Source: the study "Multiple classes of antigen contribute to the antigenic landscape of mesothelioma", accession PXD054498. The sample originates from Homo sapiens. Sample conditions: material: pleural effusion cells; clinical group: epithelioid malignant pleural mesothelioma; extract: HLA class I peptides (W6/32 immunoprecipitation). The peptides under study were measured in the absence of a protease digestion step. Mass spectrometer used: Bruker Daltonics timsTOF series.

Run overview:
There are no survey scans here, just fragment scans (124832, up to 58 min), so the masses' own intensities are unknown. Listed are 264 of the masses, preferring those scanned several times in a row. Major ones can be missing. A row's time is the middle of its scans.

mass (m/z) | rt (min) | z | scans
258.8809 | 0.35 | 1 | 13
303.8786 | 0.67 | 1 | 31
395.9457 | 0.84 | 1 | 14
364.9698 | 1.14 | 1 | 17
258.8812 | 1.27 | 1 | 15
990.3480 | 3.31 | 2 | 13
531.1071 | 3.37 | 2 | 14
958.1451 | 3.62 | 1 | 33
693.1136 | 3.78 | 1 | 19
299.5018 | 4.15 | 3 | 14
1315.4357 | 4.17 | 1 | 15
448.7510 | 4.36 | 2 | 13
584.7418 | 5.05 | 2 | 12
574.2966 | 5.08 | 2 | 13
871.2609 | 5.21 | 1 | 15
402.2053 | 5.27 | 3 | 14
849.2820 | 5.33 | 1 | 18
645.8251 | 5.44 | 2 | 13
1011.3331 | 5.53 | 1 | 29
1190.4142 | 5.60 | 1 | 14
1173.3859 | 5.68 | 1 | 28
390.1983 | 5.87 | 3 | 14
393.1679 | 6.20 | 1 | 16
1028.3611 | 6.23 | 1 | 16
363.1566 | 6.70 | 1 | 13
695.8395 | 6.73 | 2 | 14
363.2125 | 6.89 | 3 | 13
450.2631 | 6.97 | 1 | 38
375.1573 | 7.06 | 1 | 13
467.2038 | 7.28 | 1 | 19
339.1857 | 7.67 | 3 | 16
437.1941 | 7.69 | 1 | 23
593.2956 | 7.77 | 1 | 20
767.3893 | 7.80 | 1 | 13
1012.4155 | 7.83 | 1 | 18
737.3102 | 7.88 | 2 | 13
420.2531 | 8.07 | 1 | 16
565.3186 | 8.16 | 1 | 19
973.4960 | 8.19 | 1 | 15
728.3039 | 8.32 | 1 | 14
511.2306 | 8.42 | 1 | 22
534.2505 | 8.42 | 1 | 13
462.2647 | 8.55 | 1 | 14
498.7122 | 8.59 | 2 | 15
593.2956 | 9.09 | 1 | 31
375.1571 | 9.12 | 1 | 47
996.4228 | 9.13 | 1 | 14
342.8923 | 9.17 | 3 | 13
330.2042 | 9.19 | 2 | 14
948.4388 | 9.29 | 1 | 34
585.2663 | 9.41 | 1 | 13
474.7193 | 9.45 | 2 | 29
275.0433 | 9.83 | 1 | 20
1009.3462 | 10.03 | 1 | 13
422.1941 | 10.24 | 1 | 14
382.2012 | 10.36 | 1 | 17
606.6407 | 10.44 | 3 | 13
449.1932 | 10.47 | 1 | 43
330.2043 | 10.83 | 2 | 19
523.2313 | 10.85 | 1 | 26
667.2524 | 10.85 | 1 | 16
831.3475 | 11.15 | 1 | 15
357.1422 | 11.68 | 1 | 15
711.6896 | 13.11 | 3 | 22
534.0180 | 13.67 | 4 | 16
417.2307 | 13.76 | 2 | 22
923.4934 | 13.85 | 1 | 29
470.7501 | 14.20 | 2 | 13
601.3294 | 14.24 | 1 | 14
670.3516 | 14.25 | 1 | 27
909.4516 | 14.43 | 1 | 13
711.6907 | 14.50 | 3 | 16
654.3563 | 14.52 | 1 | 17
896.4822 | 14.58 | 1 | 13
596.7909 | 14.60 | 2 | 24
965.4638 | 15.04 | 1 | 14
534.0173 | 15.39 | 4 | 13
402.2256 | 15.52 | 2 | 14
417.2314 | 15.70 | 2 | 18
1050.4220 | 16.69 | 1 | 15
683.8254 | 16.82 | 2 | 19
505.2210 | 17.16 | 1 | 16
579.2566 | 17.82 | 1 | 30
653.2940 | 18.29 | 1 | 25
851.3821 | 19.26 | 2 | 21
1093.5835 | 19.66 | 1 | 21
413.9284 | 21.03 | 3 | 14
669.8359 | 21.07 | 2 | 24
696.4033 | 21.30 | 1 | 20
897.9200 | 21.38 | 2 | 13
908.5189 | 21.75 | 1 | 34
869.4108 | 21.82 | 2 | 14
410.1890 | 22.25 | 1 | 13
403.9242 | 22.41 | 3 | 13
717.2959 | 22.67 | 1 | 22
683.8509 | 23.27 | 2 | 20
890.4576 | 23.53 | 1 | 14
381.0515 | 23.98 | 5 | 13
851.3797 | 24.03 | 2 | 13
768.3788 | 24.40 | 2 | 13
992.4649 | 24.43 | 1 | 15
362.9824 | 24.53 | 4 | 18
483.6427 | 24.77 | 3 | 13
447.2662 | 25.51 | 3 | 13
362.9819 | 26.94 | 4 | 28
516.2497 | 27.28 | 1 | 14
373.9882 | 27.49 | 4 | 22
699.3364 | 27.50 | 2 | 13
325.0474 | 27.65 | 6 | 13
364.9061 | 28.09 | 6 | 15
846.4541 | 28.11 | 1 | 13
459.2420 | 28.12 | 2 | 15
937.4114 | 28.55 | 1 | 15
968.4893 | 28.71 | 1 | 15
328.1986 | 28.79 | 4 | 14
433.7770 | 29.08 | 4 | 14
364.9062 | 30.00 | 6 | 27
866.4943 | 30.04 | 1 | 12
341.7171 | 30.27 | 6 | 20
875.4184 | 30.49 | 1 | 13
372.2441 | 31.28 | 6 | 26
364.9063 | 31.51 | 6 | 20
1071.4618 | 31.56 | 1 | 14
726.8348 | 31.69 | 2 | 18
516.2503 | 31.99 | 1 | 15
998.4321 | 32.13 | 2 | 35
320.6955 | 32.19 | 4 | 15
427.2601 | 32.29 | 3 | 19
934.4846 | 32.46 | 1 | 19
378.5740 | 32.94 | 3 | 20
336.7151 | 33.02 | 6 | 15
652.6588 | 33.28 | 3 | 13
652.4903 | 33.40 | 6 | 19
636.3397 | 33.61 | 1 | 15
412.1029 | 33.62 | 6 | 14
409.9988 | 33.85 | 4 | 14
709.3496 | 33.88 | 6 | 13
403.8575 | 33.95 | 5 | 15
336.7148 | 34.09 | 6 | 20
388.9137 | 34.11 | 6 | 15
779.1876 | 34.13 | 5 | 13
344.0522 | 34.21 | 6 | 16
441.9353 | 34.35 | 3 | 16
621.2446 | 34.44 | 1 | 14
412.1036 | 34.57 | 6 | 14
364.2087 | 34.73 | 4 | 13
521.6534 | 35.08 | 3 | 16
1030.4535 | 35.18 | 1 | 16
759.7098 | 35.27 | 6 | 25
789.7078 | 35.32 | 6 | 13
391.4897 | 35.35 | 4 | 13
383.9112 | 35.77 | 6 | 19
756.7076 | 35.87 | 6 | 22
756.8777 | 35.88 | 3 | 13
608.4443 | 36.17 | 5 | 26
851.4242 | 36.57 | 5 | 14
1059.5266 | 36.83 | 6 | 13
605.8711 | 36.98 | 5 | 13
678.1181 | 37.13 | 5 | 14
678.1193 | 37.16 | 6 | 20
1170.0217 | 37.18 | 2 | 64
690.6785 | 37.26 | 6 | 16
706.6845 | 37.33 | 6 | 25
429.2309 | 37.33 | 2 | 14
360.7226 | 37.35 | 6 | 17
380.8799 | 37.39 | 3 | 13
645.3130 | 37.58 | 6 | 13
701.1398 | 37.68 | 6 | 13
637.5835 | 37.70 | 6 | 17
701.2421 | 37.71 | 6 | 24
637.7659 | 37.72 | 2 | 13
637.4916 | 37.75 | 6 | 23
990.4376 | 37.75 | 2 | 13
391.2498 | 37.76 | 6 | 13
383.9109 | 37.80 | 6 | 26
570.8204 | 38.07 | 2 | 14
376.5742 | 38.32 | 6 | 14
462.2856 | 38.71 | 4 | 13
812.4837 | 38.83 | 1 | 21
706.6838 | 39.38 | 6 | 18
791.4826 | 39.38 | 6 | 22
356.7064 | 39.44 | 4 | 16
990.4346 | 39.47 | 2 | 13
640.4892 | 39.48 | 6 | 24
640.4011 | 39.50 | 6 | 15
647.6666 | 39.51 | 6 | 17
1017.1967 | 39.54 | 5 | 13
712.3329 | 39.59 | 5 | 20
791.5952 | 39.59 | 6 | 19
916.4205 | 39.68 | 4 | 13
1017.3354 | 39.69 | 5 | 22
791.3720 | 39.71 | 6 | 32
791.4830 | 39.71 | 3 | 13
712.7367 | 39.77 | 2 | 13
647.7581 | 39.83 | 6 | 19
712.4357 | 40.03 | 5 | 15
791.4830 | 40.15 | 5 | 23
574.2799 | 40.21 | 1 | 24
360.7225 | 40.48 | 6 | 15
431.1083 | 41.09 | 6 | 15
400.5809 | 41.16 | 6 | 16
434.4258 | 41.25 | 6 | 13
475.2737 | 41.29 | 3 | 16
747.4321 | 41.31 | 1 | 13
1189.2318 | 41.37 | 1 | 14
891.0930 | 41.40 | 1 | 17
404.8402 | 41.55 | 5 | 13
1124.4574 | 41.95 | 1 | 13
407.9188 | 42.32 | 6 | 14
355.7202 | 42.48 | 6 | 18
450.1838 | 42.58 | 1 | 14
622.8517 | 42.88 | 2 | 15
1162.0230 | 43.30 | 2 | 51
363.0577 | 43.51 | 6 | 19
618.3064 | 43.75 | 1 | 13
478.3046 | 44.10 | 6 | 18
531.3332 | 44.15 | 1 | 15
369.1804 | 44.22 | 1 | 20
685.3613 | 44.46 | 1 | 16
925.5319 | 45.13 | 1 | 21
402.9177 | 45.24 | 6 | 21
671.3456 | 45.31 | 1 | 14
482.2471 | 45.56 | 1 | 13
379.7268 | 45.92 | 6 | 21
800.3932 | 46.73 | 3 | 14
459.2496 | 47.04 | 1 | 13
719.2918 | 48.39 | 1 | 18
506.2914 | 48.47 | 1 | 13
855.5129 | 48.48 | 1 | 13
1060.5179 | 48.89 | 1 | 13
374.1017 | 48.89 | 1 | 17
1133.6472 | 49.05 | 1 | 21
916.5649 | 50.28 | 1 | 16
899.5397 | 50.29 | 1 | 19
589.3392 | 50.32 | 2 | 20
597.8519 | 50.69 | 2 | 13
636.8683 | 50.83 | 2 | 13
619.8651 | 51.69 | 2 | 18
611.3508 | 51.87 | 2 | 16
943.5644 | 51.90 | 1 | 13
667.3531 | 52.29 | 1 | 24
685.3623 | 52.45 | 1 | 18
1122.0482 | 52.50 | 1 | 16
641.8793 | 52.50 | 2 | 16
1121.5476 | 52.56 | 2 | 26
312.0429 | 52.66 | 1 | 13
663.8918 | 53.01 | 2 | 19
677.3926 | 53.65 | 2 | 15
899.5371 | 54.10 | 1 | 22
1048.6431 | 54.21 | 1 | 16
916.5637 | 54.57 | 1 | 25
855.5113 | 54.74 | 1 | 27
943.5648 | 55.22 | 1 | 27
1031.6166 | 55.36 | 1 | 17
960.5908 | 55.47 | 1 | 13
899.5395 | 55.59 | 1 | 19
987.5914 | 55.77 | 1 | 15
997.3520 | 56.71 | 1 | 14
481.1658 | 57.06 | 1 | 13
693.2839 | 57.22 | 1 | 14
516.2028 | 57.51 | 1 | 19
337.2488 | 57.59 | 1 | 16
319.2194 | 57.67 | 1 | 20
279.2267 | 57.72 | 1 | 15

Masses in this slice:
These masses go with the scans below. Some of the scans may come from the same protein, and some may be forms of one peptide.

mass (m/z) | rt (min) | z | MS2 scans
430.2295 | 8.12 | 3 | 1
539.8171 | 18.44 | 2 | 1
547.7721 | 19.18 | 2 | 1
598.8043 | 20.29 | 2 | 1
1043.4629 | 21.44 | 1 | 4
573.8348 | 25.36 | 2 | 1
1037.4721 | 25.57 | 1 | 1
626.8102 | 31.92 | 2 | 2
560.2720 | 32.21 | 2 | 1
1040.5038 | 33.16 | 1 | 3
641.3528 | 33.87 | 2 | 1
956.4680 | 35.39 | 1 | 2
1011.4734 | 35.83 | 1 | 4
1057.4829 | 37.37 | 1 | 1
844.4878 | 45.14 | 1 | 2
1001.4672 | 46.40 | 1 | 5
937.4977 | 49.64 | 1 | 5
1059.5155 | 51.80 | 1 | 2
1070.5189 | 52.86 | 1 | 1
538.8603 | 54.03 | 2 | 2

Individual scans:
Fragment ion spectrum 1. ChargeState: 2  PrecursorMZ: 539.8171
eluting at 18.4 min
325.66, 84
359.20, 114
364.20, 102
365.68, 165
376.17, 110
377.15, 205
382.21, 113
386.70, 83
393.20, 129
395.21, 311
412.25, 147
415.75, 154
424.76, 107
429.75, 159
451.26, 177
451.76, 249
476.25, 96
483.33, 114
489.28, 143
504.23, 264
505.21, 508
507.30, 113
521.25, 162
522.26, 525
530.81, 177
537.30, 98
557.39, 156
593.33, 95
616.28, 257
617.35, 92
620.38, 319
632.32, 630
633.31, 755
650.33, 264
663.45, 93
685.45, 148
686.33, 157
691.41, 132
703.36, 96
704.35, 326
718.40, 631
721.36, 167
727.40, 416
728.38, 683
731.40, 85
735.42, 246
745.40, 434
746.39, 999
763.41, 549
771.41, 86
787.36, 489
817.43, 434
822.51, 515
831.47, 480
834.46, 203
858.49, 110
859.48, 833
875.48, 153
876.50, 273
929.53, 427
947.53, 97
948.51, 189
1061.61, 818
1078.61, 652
Labelled peaks: {"y5": 557.39, "y6": 685.45, "y7": 822.51, "b5": 650.33, "b5²⁺": 325.66, "b6": 763.41, "b6²⁺": 382.21, "b7": 876.50, "b8": 947.53, "b3-H2O": 376.17, "b3-NH3": 377.15, "b4-H2O": 504.23, "b4-NH3": 505.21, "b5-H2O": 632.32, "b5-NH3": 633.31, "b6-H2O": 745.40, "b6-NH3": 746.39, "b7-H2O": 858.49, "b7-NH3": 859.48, "b7-H2O²⁺": 429.75, "b8-H2O": 929.53, "a6": 735.42, "parent-H2O²⁺": 530.81, "internal QKII": 483.33, "internal HQKI": 507.30}
Plausible peptides: {"QQHQKIIAL": "99%"}
Protein: Class E basic helix-loop-helix protein 41 (BHLHE41, Q9C0J9)

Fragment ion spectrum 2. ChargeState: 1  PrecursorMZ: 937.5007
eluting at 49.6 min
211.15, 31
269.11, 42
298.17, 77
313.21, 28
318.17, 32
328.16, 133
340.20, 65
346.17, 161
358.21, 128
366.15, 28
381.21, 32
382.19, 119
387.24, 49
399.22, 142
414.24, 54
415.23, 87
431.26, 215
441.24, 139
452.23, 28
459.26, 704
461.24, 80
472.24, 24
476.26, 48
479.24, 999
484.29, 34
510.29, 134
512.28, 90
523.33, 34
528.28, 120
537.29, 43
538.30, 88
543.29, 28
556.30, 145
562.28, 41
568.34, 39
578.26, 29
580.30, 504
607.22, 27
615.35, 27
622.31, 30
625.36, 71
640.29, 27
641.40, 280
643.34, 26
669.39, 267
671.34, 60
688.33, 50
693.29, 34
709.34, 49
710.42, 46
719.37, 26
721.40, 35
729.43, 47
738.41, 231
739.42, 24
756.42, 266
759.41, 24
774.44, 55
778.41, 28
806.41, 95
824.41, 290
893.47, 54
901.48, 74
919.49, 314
Labelled peaks: {"y2": 269.11, "y3": 382.19, "y4": 479.24, "y5": 580.30, "y7": 824.41, "b2": 211.15, "b3": 358.21, "b4": 459.26, "b5": 556.30, "b6": 669.39, "b7": 756.42, "y4-H2O": 461.24, "y5-H2O": 562.28, "y6-H2O": 709.34, "y7-H2O": 806.41, "b4-H2O": 441.24, "b5-H2O": 538.30, "b7-H2O": 738.41, "a4": 431.26, "a6": 641.40, "parent-H2O": 919.49, "internal PLS": 298.17, "internal PFT-H2O": 328.16, "internal PFT": 346.17, "internal TPLS": 399.22, "internal PFTPLS": 643.34, "b7-H2O M+1": 739.42}
Plausible peptides: {"LPFTPLSY": "99%"}
Protein: Calcium load-activated calcium channel (TMCO1, Q9UM00)

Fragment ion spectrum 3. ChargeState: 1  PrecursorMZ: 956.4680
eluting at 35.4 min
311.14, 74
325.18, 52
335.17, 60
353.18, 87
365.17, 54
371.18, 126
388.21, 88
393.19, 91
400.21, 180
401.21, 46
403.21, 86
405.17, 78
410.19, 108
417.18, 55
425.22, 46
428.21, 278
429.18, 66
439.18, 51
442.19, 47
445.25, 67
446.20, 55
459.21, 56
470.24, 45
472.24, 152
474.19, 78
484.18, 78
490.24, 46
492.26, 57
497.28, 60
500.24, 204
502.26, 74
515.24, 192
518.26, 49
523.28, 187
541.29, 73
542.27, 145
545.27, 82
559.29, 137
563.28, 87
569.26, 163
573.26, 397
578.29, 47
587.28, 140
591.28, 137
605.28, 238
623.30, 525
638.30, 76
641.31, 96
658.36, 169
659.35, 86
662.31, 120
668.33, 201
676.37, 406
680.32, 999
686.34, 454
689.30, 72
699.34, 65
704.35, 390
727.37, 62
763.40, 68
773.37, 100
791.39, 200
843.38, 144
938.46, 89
Labelled peaks: {"y6": 623.30, "y7": 680.32, "y8": 843.38, "b5": 518.26, "b6": 605.28, "b7": 704.35, "b8": 791.39, "y7-H2O": 662.31, "b5-H2O": 500.24, "b6-H2O": 587.28, "b7-H2O": 686.34, "b8-H2O": 773.37, "a7": 676.37, "a8": 763.40, "parent-H2O": 938.46, "internal YGPS": 405.17}
Plausible peptides: {"LYGPSSVSF": "99%"}
Protein: Serpin H1 (SERPINH1, P50454)

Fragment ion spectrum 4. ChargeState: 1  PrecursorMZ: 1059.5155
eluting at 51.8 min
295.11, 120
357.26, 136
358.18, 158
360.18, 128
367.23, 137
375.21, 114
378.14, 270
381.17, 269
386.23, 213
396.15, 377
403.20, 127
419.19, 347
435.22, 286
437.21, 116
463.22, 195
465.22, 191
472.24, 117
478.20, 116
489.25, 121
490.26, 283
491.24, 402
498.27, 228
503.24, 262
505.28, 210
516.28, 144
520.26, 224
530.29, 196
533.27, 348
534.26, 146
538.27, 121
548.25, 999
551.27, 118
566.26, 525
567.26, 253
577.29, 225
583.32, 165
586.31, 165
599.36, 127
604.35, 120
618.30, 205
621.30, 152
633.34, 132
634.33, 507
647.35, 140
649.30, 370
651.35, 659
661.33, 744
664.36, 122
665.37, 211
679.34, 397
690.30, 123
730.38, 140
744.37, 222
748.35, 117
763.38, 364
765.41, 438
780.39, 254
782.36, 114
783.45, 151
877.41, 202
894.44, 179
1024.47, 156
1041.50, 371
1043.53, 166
Labelled peaks: {"y3": 381.17, "y5": 551.27, "y6": 664.36, "y7": 765.41, "b2": 295.11, "b3": 396.15, "b5": 566.26, "b6": 679.34, "b7": 780.39, "b8": 894.44, "y5-H2O": 533.27, "y5-NH3": 534.26, "y6-NH3": 647.35, "b4-H2O": 491.24, "b5-H2O": 548.25, "b6-H2O": 661.33, "b8-NH3": 877.41, "a5": 538.27, "a6": 651.35, "parent-H2O": 1041.50, "internal YTLG": 435.22, "b5 M+1": 567.26}
Plausible peptides: {"MYTLGITNF": "99%"}
Protein: Actin-related protein 2/3 complex subunit 3 (ARPC3, O15145)

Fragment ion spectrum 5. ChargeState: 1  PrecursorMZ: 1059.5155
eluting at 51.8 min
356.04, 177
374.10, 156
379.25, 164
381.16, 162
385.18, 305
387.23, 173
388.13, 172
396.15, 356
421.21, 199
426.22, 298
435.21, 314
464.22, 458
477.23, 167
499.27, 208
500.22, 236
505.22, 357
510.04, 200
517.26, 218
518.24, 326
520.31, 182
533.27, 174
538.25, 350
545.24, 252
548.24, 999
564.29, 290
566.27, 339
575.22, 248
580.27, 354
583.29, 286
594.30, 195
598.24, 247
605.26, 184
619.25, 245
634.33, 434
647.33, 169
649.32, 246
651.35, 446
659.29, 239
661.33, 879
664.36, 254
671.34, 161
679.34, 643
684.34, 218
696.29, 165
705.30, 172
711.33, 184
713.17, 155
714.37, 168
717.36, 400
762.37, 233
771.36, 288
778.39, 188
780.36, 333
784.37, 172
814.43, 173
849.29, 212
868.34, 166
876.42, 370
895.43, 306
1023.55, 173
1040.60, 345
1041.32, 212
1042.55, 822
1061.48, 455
Same precursor as scan 4 and at about the same time. Shared peaks include scan 4's b3, b5, b6, y3 and y6.
Labelled peaks: {"y3": 381.16, "y6": 664.36, "b3": 396.15, "b5": 566.27, "b6": 679.34, "b7": 780.36, "y4-NH3": 477.23, "y5-H2O": 533.27, "y6-NH3": 647.33, "b5-H2O": 548.24, "b6-H2O": 661.33, "b7-H2O": 762.37, "b8-H2O": 876.42, "a6": 651.35}
Plausible peptides: {"MYTLGITNF": "90%"}
Protein: Actin-related protein 2/3 complex subunit 3 (ARPC3, O15145)

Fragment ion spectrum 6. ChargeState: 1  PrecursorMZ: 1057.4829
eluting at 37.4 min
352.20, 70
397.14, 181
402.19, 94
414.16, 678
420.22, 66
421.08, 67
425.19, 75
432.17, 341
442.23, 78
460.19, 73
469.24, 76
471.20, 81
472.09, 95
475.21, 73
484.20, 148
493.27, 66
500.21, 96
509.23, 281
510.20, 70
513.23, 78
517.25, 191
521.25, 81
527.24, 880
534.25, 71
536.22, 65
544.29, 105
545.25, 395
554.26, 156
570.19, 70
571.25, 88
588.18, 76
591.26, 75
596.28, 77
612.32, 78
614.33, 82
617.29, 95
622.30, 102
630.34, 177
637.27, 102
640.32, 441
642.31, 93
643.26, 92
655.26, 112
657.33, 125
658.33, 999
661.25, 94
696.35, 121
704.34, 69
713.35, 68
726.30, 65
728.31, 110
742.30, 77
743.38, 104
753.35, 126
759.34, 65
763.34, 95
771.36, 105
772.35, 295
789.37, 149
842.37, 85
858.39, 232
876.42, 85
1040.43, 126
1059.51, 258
Labelled peaks: {"y4": 513.23, "y6": 713.35, "y7": 842.37, "b4": 432.17, "b5": 545.25, "b6": 658.33, "b7": 789.37, "b8": 876.42, "b4-H2O": 414.16, "b5-H2O": 527.24, "b6-H2O": 640.32, "b7-H2O": 771.36, "b7-NH3": 772.35, "b8-H2O": 858.39, "a5": 517.25, "a6": 630.34, "parent-NH3": 1040.43}
Plausible peptides: {"NTESILMSY": "99%"}
Protein: WW domain-binding protein 2 (WBP2, Q969T9)

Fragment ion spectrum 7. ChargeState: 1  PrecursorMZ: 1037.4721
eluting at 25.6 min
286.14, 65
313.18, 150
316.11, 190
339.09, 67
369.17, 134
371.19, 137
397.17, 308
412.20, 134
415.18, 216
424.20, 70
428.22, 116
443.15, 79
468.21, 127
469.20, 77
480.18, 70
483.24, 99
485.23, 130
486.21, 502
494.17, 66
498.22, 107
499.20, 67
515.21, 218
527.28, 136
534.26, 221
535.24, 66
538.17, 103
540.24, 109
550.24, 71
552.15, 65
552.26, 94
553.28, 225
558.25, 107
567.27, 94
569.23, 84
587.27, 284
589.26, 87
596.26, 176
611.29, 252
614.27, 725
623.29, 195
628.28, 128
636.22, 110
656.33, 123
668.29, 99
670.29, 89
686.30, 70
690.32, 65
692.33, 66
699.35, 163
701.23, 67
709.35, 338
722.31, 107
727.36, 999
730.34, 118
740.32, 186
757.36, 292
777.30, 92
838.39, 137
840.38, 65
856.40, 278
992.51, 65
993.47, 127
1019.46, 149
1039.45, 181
Labelled peaks: {"y3": 424.20, "y4": 552.26, "y5": 623.29, "b3": 316.11, "b4": 415.18, "b5": 486.21, "b6": 614.27, "b7": 727.36, "b8": 856.40, "y4-H2O": 534.26, "y4-NH3": 535.24, "b4-H2O": 397.17, "b5-H2O": 468.21, "b6-H2O": 596.26, "b7-H2O": 709.35, "b8-H2O": 838.39, "a7": 699.35, "parent-H2O": 1019.46, "internal ADV": 286.14, "internal AQL": 313.18, "internal QLE": 371.19}
Plausible peptides: {"EADVAQLEY": "99%"}
Protein: Nardilysin (NRDC, O43847)

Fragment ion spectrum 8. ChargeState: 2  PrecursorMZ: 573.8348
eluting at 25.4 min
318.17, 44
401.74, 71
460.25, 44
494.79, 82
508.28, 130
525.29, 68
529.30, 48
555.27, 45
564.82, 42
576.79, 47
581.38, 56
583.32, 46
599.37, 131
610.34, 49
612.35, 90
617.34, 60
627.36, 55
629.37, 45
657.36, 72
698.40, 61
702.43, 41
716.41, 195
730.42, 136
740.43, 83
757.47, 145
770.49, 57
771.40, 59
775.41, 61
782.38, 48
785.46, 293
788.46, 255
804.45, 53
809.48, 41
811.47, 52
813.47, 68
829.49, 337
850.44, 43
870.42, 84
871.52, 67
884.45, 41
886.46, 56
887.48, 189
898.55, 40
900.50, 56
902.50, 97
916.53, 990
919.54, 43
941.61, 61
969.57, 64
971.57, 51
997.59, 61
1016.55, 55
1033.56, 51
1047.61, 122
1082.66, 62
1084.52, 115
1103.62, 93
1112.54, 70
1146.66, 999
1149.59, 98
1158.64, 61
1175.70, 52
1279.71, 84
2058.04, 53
Labelled peaks: {"y2": 318.17, "y6": 788.46, "y7": 916.53, "y8": 1047.61, "b4": 460.25, "b6": 716.41, "b7": 829.49, "b8²⁺": 508.28, "y6-NH3": 771.40, "y7-H2O": 898.55, "b6-H2O": 698.40, "b7-H2O": 811.47, "b8-H2O": 997.59, "parent-H2O²⁺": 564.82, "parent": 1146.66}
Plausible peptides: {"VMKTKQIWL": "99%"}
Protein: RING finger protein 145 (RNF145, Q96MT1)

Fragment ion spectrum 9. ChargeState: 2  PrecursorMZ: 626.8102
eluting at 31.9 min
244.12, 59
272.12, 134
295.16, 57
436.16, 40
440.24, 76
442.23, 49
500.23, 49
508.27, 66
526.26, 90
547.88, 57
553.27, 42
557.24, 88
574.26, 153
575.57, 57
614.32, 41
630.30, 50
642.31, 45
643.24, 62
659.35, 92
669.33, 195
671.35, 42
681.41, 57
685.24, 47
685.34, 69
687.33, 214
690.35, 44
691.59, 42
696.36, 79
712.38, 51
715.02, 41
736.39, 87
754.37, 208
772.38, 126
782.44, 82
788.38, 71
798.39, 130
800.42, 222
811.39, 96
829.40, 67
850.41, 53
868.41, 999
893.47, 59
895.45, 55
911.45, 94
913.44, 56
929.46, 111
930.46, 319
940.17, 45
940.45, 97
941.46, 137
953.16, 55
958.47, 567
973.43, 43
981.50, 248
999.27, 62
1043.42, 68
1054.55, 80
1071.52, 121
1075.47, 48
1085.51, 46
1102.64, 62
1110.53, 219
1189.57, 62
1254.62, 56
Labelled peaks: {"y2": 295.16, "y5": 696.36, "y6": 811.39, "y7": 868.41, "y8": 981.50, "y9": 1110.53, "b3": 272.12, "b5": 442.23, "b6": 557.24, "b7": 685.34, "b8": 772.38, "b9": 958.47, "b10": 1071.52, "y7-H2O": 850.41, "b8-H2O": 754.37, "b9-H2O": 940.45, "a3": 244.12, "a9": 930.46}
Plausible peptides: {"AAEIGDKSWLY": "99%"}
Protein: Platelet-activating factor acetylhydrolase (PLA2G7, Q13093)

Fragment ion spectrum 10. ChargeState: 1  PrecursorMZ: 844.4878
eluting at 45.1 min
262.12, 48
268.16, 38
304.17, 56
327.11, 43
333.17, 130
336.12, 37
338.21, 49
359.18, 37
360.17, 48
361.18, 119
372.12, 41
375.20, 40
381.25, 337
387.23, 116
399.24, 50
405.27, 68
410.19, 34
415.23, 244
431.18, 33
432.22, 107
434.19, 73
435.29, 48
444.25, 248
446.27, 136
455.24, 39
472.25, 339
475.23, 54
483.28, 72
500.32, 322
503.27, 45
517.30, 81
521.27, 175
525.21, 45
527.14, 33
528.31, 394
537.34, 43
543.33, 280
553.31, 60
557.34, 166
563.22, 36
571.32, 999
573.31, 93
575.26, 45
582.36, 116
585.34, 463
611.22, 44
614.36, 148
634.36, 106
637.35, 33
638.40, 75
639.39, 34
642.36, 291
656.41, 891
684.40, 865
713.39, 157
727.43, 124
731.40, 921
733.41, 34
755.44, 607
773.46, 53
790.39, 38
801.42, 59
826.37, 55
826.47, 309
Labelled peaks: {"y6": 521.27, "y8": 731.40, "b4": 381.25, "b5": 528.31, "b6": 585.34, "b7": 684.40, "b8": 755.44, "a5": 500.32, "a6": 557.34, "a7": 656.41, "a8": 727.43, "parent-H2O": 826.47, "internal GFG": 262.12, "internal FGV": 304.17, "internal GFGV": 361.18, "internal LGFG": 375.20, "internal PLGF": 415.23, "internal PLGFG": 472.25, "internal PLGFGV": 571.32}
Plausible peptides: {"IPLGFGVAA": "99%"}
Protein: 60S ribosome subunit biogenesis protein NIP7 homolog (NIP7, Q9Y221)

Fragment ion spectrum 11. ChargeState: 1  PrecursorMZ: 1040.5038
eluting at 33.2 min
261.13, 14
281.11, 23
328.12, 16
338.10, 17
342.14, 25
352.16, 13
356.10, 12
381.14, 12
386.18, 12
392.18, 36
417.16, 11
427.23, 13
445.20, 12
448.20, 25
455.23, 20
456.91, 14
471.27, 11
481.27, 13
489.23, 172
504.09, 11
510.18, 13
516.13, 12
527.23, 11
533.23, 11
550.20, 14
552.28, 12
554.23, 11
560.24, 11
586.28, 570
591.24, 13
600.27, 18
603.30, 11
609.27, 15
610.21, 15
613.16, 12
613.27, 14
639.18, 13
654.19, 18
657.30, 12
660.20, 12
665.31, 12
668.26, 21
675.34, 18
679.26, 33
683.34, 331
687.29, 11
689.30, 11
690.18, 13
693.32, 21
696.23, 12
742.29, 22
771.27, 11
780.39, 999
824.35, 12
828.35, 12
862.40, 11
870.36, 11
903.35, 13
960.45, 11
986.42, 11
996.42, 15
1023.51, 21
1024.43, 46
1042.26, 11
Labelled peaks: {"y3": 392.18, "y4": 489.23, "y5": 586.28, "y6": 683.34, "y7": 780.39, "b4": 455.23, "b5": 552.28, "y6-H2O": 665.31, "a4": 427.23}
Plausible peptides: {"PYPPPPPEF": "95%"}
Protein: WW domain-binding protein 2 (WBP2, Q969T9)

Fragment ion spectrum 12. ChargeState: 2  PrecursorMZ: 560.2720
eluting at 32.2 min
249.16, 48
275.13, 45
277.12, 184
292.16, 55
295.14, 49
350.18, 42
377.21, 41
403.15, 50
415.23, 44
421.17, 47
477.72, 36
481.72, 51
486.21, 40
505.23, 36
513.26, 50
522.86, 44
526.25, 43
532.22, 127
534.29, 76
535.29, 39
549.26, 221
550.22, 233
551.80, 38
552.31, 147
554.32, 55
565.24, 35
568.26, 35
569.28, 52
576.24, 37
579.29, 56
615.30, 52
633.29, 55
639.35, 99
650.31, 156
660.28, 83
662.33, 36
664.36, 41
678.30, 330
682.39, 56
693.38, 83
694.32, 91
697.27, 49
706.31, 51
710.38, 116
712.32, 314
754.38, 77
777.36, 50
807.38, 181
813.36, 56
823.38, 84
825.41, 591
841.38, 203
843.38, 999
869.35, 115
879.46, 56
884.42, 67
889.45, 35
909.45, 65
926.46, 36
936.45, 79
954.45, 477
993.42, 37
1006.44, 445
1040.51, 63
Labelled peaks: {"y7": 843.38, "y8": 1006.44, "b4": 552.31, "b5": 639.35, "b6": 710.38, "b7": 825.41, "b8": 954.45, "b8²⁺": 477.72, "y2-H2O": 277.12, "y5-H2O": 550.22, "y6-H2O": 697.27, "b4-H2O": 534.29, "b4-NH3": 535.29, "b8-H2O": 936.45, "a2": 249.16, "a6": 682.39, "a8": 926.46, "internal YK": 292.16, "internal SADE": 403.15, "internal FSAD": 421.17}
Plausible peptides: {"LYKFSADEF": "99%"}
Protein: Protein archease (ZBTB8OS, Q8IWT0)

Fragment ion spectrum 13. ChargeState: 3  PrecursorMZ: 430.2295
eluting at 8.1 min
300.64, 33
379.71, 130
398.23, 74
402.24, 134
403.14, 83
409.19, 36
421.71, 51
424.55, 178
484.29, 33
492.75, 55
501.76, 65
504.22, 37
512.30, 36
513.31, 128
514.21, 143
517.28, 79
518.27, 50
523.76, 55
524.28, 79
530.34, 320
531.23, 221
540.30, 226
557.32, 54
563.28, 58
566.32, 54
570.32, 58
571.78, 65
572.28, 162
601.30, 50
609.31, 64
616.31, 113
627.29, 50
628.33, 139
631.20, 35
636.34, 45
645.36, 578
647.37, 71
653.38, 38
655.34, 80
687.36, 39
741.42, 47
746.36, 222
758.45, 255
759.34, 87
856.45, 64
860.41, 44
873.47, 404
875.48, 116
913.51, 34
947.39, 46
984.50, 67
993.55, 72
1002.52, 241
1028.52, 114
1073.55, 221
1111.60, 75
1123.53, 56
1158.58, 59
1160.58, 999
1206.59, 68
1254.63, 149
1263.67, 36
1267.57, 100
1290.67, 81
Labelled peaks: {"y3": 402.24, "y4": 530.34, "y5": 645.36, "y6": 758.45, "y7": 873.47, "y8": 1002.52, "y8²⁺": 501.76, "y9": 1073.55, "y10": 1160.58, "b5": 531.23, "b7": 759.34, "y4-NH3": 513.31, "y5-NH3": 628.33, "y6-NH3": 741.42, "y7-NH3": 856.45, "y8-H2O": 984.50, "y8-H2O²⁺": 492.75, "y10-NH3²⁺": 572.28, "b5-NH3": 514.21, "b6-NH3": 627.29, "parent-NH3³⁺": 424.55, "internal SAED": 403.14}
Plausible peptides: {"KSAEDLDKLRN": "99%"}
Protein: Glutathione S-transferase A1 (GSTA1, P08263) (or a close relative)

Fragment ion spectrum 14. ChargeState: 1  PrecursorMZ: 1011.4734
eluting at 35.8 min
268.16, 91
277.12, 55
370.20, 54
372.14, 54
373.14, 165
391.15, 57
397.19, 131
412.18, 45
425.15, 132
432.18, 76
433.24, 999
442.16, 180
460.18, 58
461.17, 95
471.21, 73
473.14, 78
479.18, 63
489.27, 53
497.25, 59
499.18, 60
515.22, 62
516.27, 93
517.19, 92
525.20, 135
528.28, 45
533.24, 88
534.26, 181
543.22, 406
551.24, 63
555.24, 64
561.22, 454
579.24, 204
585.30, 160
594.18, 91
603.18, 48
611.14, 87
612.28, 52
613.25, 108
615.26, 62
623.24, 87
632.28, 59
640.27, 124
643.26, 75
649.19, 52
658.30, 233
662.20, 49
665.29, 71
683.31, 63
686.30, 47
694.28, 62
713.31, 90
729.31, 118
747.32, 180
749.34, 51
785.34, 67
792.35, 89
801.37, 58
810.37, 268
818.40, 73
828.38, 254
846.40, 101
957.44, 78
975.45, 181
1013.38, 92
Labelled peaks: {"y4": 433.24, "b2": 277.12, "b3": 391.15, "b5": 579.24, "b7": 747.32, "b8": 846.40, "y5-H2O": 516.27, "b4-H2O": 460.18, "b4-NH3": 461.17, "b5-H2O": 561.22, "b6-H2O": 658.30, "b7-H2O": 729.31, "b8-H2O": 828.38, "a5": 551.24, "a8": 818.40, "internal PAV": 268.16}
Plausible peptides: {"EFNSTPAVF": "99%"}
Protein: Nardilysin (NRDC, O43847)

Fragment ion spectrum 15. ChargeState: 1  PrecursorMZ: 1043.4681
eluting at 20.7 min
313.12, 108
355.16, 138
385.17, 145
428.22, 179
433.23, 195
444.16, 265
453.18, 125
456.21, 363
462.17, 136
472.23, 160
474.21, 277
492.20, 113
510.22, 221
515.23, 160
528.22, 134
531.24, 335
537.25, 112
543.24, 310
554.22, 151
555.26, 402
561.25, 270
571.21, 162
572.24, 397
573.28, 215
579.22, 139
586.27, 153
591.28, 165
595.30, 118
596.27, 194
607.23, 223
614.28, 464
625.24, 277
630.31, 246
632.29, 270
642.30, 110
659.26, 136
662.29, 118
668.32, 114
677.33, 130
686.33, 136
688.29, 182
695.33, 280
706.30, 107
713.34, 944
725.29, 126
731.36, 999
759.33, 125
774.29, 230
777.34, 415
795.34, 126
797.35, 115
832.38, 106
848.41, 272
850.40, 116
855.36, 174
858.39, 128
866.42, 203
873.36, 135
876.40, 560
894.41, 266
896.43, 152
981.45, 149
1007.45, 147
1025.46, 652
Labelled peaks: {"y2": 313.12, "y5": 572.24, "y6": 659.26, "y7": 774.29, "y8": 873.36, "b5": 472.23, "b6": 573.28, "b7": 630.31, "b8": 731.36, "b9": 894.41, "y4-H2O": 453.18, "y5-H2O": 554.22, "y8-H2O": 855.36, "b6-H2O": 555.26, "b8-H2O": 713.34, "b9-H2O": 876.40, "a9": 866.42, "parent-H2O": 1025.46}
Plausible peptides: {"VAVDSTGTYM": "99%"}
Protein: WD repeat-containing protein 46 (WDR46, O15213)

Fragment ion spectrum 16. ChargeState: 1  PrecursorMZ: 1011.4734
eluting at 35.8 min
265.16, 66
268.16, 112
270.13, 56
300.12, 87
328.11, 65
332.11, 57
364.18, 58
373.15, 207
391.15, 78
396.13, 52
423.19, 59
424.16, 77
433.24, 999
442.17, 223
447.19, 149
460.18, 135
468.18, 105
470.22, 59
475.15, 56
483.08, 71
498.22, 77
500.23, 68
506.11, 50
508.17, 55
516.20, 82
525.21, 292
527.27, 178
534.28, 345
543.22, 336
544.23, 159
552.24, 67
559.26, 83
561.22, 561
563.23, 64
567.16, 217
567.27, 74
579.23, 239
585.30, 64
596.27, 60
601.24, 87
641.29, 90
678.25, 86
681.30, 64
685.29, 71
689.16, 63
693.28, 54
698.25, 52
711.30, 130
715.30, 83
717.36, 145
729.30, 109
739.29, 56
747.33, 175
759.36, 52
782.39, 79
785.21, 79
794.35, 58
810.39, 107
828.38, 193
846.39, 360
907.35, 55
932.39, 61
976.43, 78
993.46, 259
Same precursor as scan 14 and at about the same time. Recurring here: scan 14's b3, b5, b7, b8 and y4.
Labelled peaks: {"y4": 433.24, "y5": 534.28, "b3": 391.15, "b5": 579.23, "b7": 747.33, "b8": 846.39, "y7-H2O": 717.36, "b4-H2O": 460.18, "b5-H2O": 561.22, "b7-H2O": 729.30, "b8-H2O": 828.38, "parent-H2O": 993.46, "internal PAV": 268.16}
Plausible peptides: {"EFNSTPAVF": "99%"}
Protein: Nardilysin (NRDC, O43847)

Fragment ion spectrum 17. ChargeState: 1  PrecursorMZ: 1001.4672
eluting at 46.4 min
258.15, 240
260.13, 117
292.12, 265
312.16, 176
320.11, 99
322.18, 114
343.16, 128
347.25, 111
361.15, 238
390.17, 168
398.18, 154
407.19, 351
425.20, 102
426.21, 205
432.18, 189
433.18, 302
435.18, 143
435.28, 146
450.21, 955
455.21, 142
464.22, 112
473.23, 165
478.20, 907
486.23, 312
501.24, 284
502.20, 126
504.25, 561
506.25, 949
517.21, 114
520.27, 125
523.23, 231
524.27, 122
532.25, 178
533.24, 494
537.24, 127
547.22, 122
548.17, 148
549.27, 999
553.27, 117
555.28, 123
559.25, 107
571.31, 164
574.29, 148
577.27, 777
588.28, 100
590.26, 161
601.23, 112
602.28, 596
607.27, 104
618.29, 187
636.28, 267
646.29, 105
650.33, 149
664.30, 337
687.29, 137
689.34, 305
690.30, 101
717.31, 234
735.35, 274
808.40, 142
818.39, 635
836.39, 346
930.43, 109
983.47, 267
Labelled peaks: {"y4": 425.20, "y5": 524.27, "y8": 930.43, "b3": 292.12, "b4": 478.20, "b5": 577.27, "b6": 664.30, "b7": 735.35, "b8": 836.39, "y4-H2O": 407.19, "y5-H2O": 506.25, "b5-H2O": 559.25, "b6-H2O": 646.29, "b7-H2O": 717.31, "b8-H2O": 818.39, "a4": 450.21, "a5": 549.27, "a8": 808.40, "parent-H2O": 983.47, "internal SAT": 260.13}
Plausible peptides: {"AYGWVSATF": "99%"}
Protein: Hippocampus abundant transcript-like protein 1 (MFSD14B, Q5SR56)

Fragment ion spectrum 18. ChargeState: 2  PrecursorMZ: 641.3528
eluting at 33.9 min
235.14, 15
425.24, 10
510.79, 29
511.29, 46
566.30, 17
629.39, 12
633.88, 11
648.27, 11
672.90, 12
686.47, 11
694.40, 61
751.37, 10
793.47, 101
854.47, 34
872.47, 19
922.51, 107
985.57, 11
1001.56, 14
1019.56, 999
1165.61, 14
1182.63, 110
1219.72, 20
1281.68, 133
Labelled peaks: {"y5": 694.40, "y6": 793.47, "y7": 922.51, "y8": 1019.56, "y9": 1182.63, "b8": 985.57, "y8-H2O": 1001.56, "y9-NH3": 1165.61, "a2": 235.14, "parent": 1281.68}
Plausible peptides: {"VYPEVKRLMF": "99%"}
Protein: Cytochrome P450 26A1 (CYP26A1, O43174)

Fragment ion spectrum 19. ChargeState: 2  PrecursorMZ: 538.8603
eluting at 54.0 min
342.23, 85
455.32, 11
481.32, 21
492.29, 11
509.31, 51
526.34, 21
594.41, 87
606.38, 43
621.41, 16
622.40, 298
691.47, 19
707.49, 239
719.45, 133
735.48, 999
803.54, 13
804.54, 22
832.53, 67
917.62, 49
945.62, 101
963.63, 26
Labelled peaks: {"y3": 342.23, "y4": 455.32, "y9": 963.63, "b5": 509.31, "b6": 622.40, "b7": 735.48, "b8": 832.53, "b9": 945.62, "b5-NH3": 492.29, "a5": 481.32, "a6": 594.41, "a7": 707.49, "a8": 804.54, "a9": 917.62}
Plausible peptides: {"IPRAALLPLL": "55%", "LRAPALLPLL": "35%", "APARLLLPLL": "5%"}
The fragments do not clearly separate these candidates.
Protein: Serine protease HTRA1 (HTRA1, Q92743), if the peptide is right

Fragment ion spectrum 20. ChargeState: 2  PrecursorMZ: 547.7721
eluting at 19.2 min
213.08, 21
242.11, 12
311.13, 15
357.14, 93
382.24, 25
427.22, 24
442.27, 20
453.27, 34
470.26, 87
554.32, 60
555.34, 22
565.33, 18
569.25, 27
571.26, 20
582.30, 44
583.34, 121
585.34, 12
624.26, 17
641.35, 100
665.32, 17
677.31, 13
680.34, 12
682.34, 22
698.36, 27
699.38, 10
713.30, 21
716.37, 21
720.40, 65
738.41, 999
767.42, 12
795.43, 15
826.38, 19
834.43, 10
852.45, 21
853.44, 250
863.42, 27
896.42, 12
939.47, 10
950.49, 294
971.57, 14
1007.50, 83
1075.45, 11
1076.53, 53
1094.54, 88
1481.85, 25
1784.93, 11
Labelled peaks: {"y3": 382.24, "y4": 453.27, "y5": 554.32, "y6": 641.35, "y7": 738.41, "y8": 853.44, "y8²⁺": 427.22, "y9": 950.49, "y10": 1007.50, "b3": 242.11, "b4": 357.14, "b8": 713.30, "b9": 826.38, "b10": 939.47, "y7-H2O": 720.40, "b7-H2O": 624.26, "parent": 1094.54, "internal PD": 213.08, "internal PSTAI": 470.26, "internal PDPSTA": 569.25, "internal PSTAIL": 583.34}
Plausible peptides: {"SGPDPSTAILH": "99%"}
Protein: Microsomal glutathione S-transferase 1 (MGST1, P10620)

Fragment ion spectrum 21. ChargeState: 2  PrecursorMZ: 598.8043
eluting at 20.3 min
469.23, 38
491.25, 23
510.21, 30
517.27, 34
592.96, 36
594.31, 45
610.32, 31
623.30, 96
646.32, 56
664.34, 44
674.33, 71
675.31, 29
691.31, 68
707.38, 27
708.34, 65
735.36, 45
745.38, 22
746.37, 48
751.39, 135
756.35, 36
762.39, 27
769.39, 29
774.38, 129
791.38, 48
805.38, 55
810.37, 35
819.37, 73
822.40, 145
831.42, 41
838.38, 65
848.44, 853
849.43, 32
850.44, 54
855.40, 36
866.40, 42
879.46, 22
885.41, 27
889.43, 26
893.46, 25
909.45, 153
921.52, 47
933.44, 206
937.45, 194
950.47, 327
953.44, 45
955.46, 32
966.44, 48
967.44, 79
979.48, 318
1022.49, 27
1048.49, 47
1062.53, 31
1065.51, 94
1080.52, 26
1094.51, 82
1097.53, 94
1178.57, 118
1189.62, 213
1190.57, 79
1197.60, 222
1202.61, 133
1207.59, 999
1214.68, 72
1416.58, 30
Labelled peaks: {"y5": 707.38, "y7": 950.47, "y8": 1097.53, "b5": 646.32, "b6": 774.38, "b7": 937.45, "b7²⁺": 469.23, "b8": 1065.51, "y6-NH3": 805.38, "y7-NH3": 933.44, "b8-NH3": 1048.49, "a7": 909.45}
Plausible peptides: {"VFQDRQYQI": "99%"}
Protein: Cullin-4B (CUL4B, Q13620) (or a close relative)

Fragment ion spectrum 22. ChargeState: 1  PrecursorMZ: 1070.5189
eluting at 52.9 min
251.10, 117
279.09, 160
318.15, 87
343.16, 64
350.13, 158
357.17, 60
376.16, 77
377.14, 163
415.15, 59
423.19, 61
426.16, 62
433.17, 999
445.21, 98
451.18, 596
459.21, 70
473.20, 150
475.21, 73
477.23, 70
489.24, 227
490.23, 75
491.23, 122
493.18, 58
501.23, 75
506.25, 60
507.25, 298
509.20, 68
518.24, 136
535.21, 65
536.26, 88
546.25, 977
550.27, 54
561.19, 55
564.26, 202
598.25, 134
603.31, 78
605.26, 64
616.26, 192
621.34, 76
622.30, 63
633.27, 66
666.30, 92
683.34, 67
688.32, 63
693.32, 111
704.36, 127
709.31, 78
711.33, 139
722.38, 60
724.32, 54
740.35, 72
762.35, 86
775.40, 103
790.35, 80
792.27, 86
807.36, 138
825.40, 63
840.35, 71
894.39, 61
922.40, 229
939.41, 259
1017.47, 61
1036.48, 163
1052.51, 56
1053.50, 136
Labelled peaks: {"y4": 507.25, "b2": 279.09, "b3": 350.13, "b4": 451.18, "b5": 564.26, "b6": 711.33, "b8": 939.41, "y4-H2O": 489.24, "y4-NH3": 490.23, "y5-NH3": 603.31, "y6-NH3": 704.36, "y7-NH3": 775.40, "b4-H2O": 433.17, "b5-H2O": 546.25, "b6-H2O": 693.32, "b7-H2O": 807.36, "b8-NH3": 922.40, "a2": 251.10, "a4": 423.19, "a5": 536.26, "a6": 683.34, "parent-H2O": 1052.51, "internal FNN": 376.16}
Plausible peptides: {"DYATIFNNL": "99%"}
Protein: ATP-binding cassette sub-family C member 5 (ABCC5, O15440)

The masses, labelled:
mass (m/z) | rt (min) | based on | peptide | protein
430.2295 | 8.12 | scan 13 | KSAEDLDKLRN | GSTA1 (or a close relative)
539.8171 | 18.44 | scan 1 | QQHQKIIAL | BHLHE41
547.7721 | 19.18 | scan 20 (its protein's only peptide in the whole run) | SGPDPSTAILH | MGST1 (rests on one peptide)
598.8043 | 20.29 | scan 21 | VFQDRQYQI | CUL4B (or a close relative)
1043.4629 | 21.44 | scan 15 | VAVDSTGTYM | WDR46
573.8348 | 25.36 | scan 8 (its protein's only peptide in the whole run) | VMKTKQIWL | RNF145 (rests on one peptide)
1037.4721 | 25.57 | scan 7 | EADVAQLEY | NRDC
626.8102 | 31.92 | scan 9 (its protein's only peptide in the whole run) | AAEIGDKSWLY | PLA2G7 (rests on one peptide)
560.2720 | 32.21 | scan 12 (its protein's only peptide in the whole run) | LYKFSADEF | ZBTB8OS (rests on one peptide)
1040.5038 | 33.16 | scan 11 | PYPPPPPEF | WBP2
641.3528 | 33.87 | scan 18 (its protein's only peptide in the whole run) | VYPEVKRLMF | CYP26A1 (rests on one peptide)
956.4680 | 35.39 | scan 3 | LYGPSSVSF | SERPINH1
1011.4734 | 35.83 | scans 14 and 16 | EFNSTPAVF | NRDC
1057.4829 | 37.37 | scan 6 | NTESILMSY | WBP2
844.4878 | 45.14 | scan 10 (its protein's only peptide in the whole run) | IPLGFGVAA | NIP7 (rests on one peptide)
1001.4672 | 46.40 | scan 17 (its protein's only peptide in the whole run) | AYGWVSATF | MFSD14B (rests on one peptide)
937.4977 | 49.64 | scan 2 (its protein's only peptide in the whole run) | LPFTPLSY | TMCO1 (rests on one peptide)
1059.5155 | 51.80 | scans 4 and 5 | MYTLGITNF | ARPC3
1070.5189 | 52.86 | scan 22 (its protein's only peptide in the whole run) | DYATIFNNL | ABCC5 (rests on one peptide)
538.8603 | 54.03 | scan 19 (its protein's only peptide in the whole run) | IPRAALLPLL (uncertain) | HTRA1, if the peptide is right (rests on one peptide)

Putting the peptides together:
- Scans 6 and 11: 2 peptides of WW domain-binding protein 2 (WBP2, Q969T9). These scans cover residues 17-25 and 171-179 of its 261 residues.
- Scans 7, 14 and 16: 2 peptides of Nardilysin (NRDC, O43847). These scans cover residues 742-750 and 783-791 of its 1151 residues.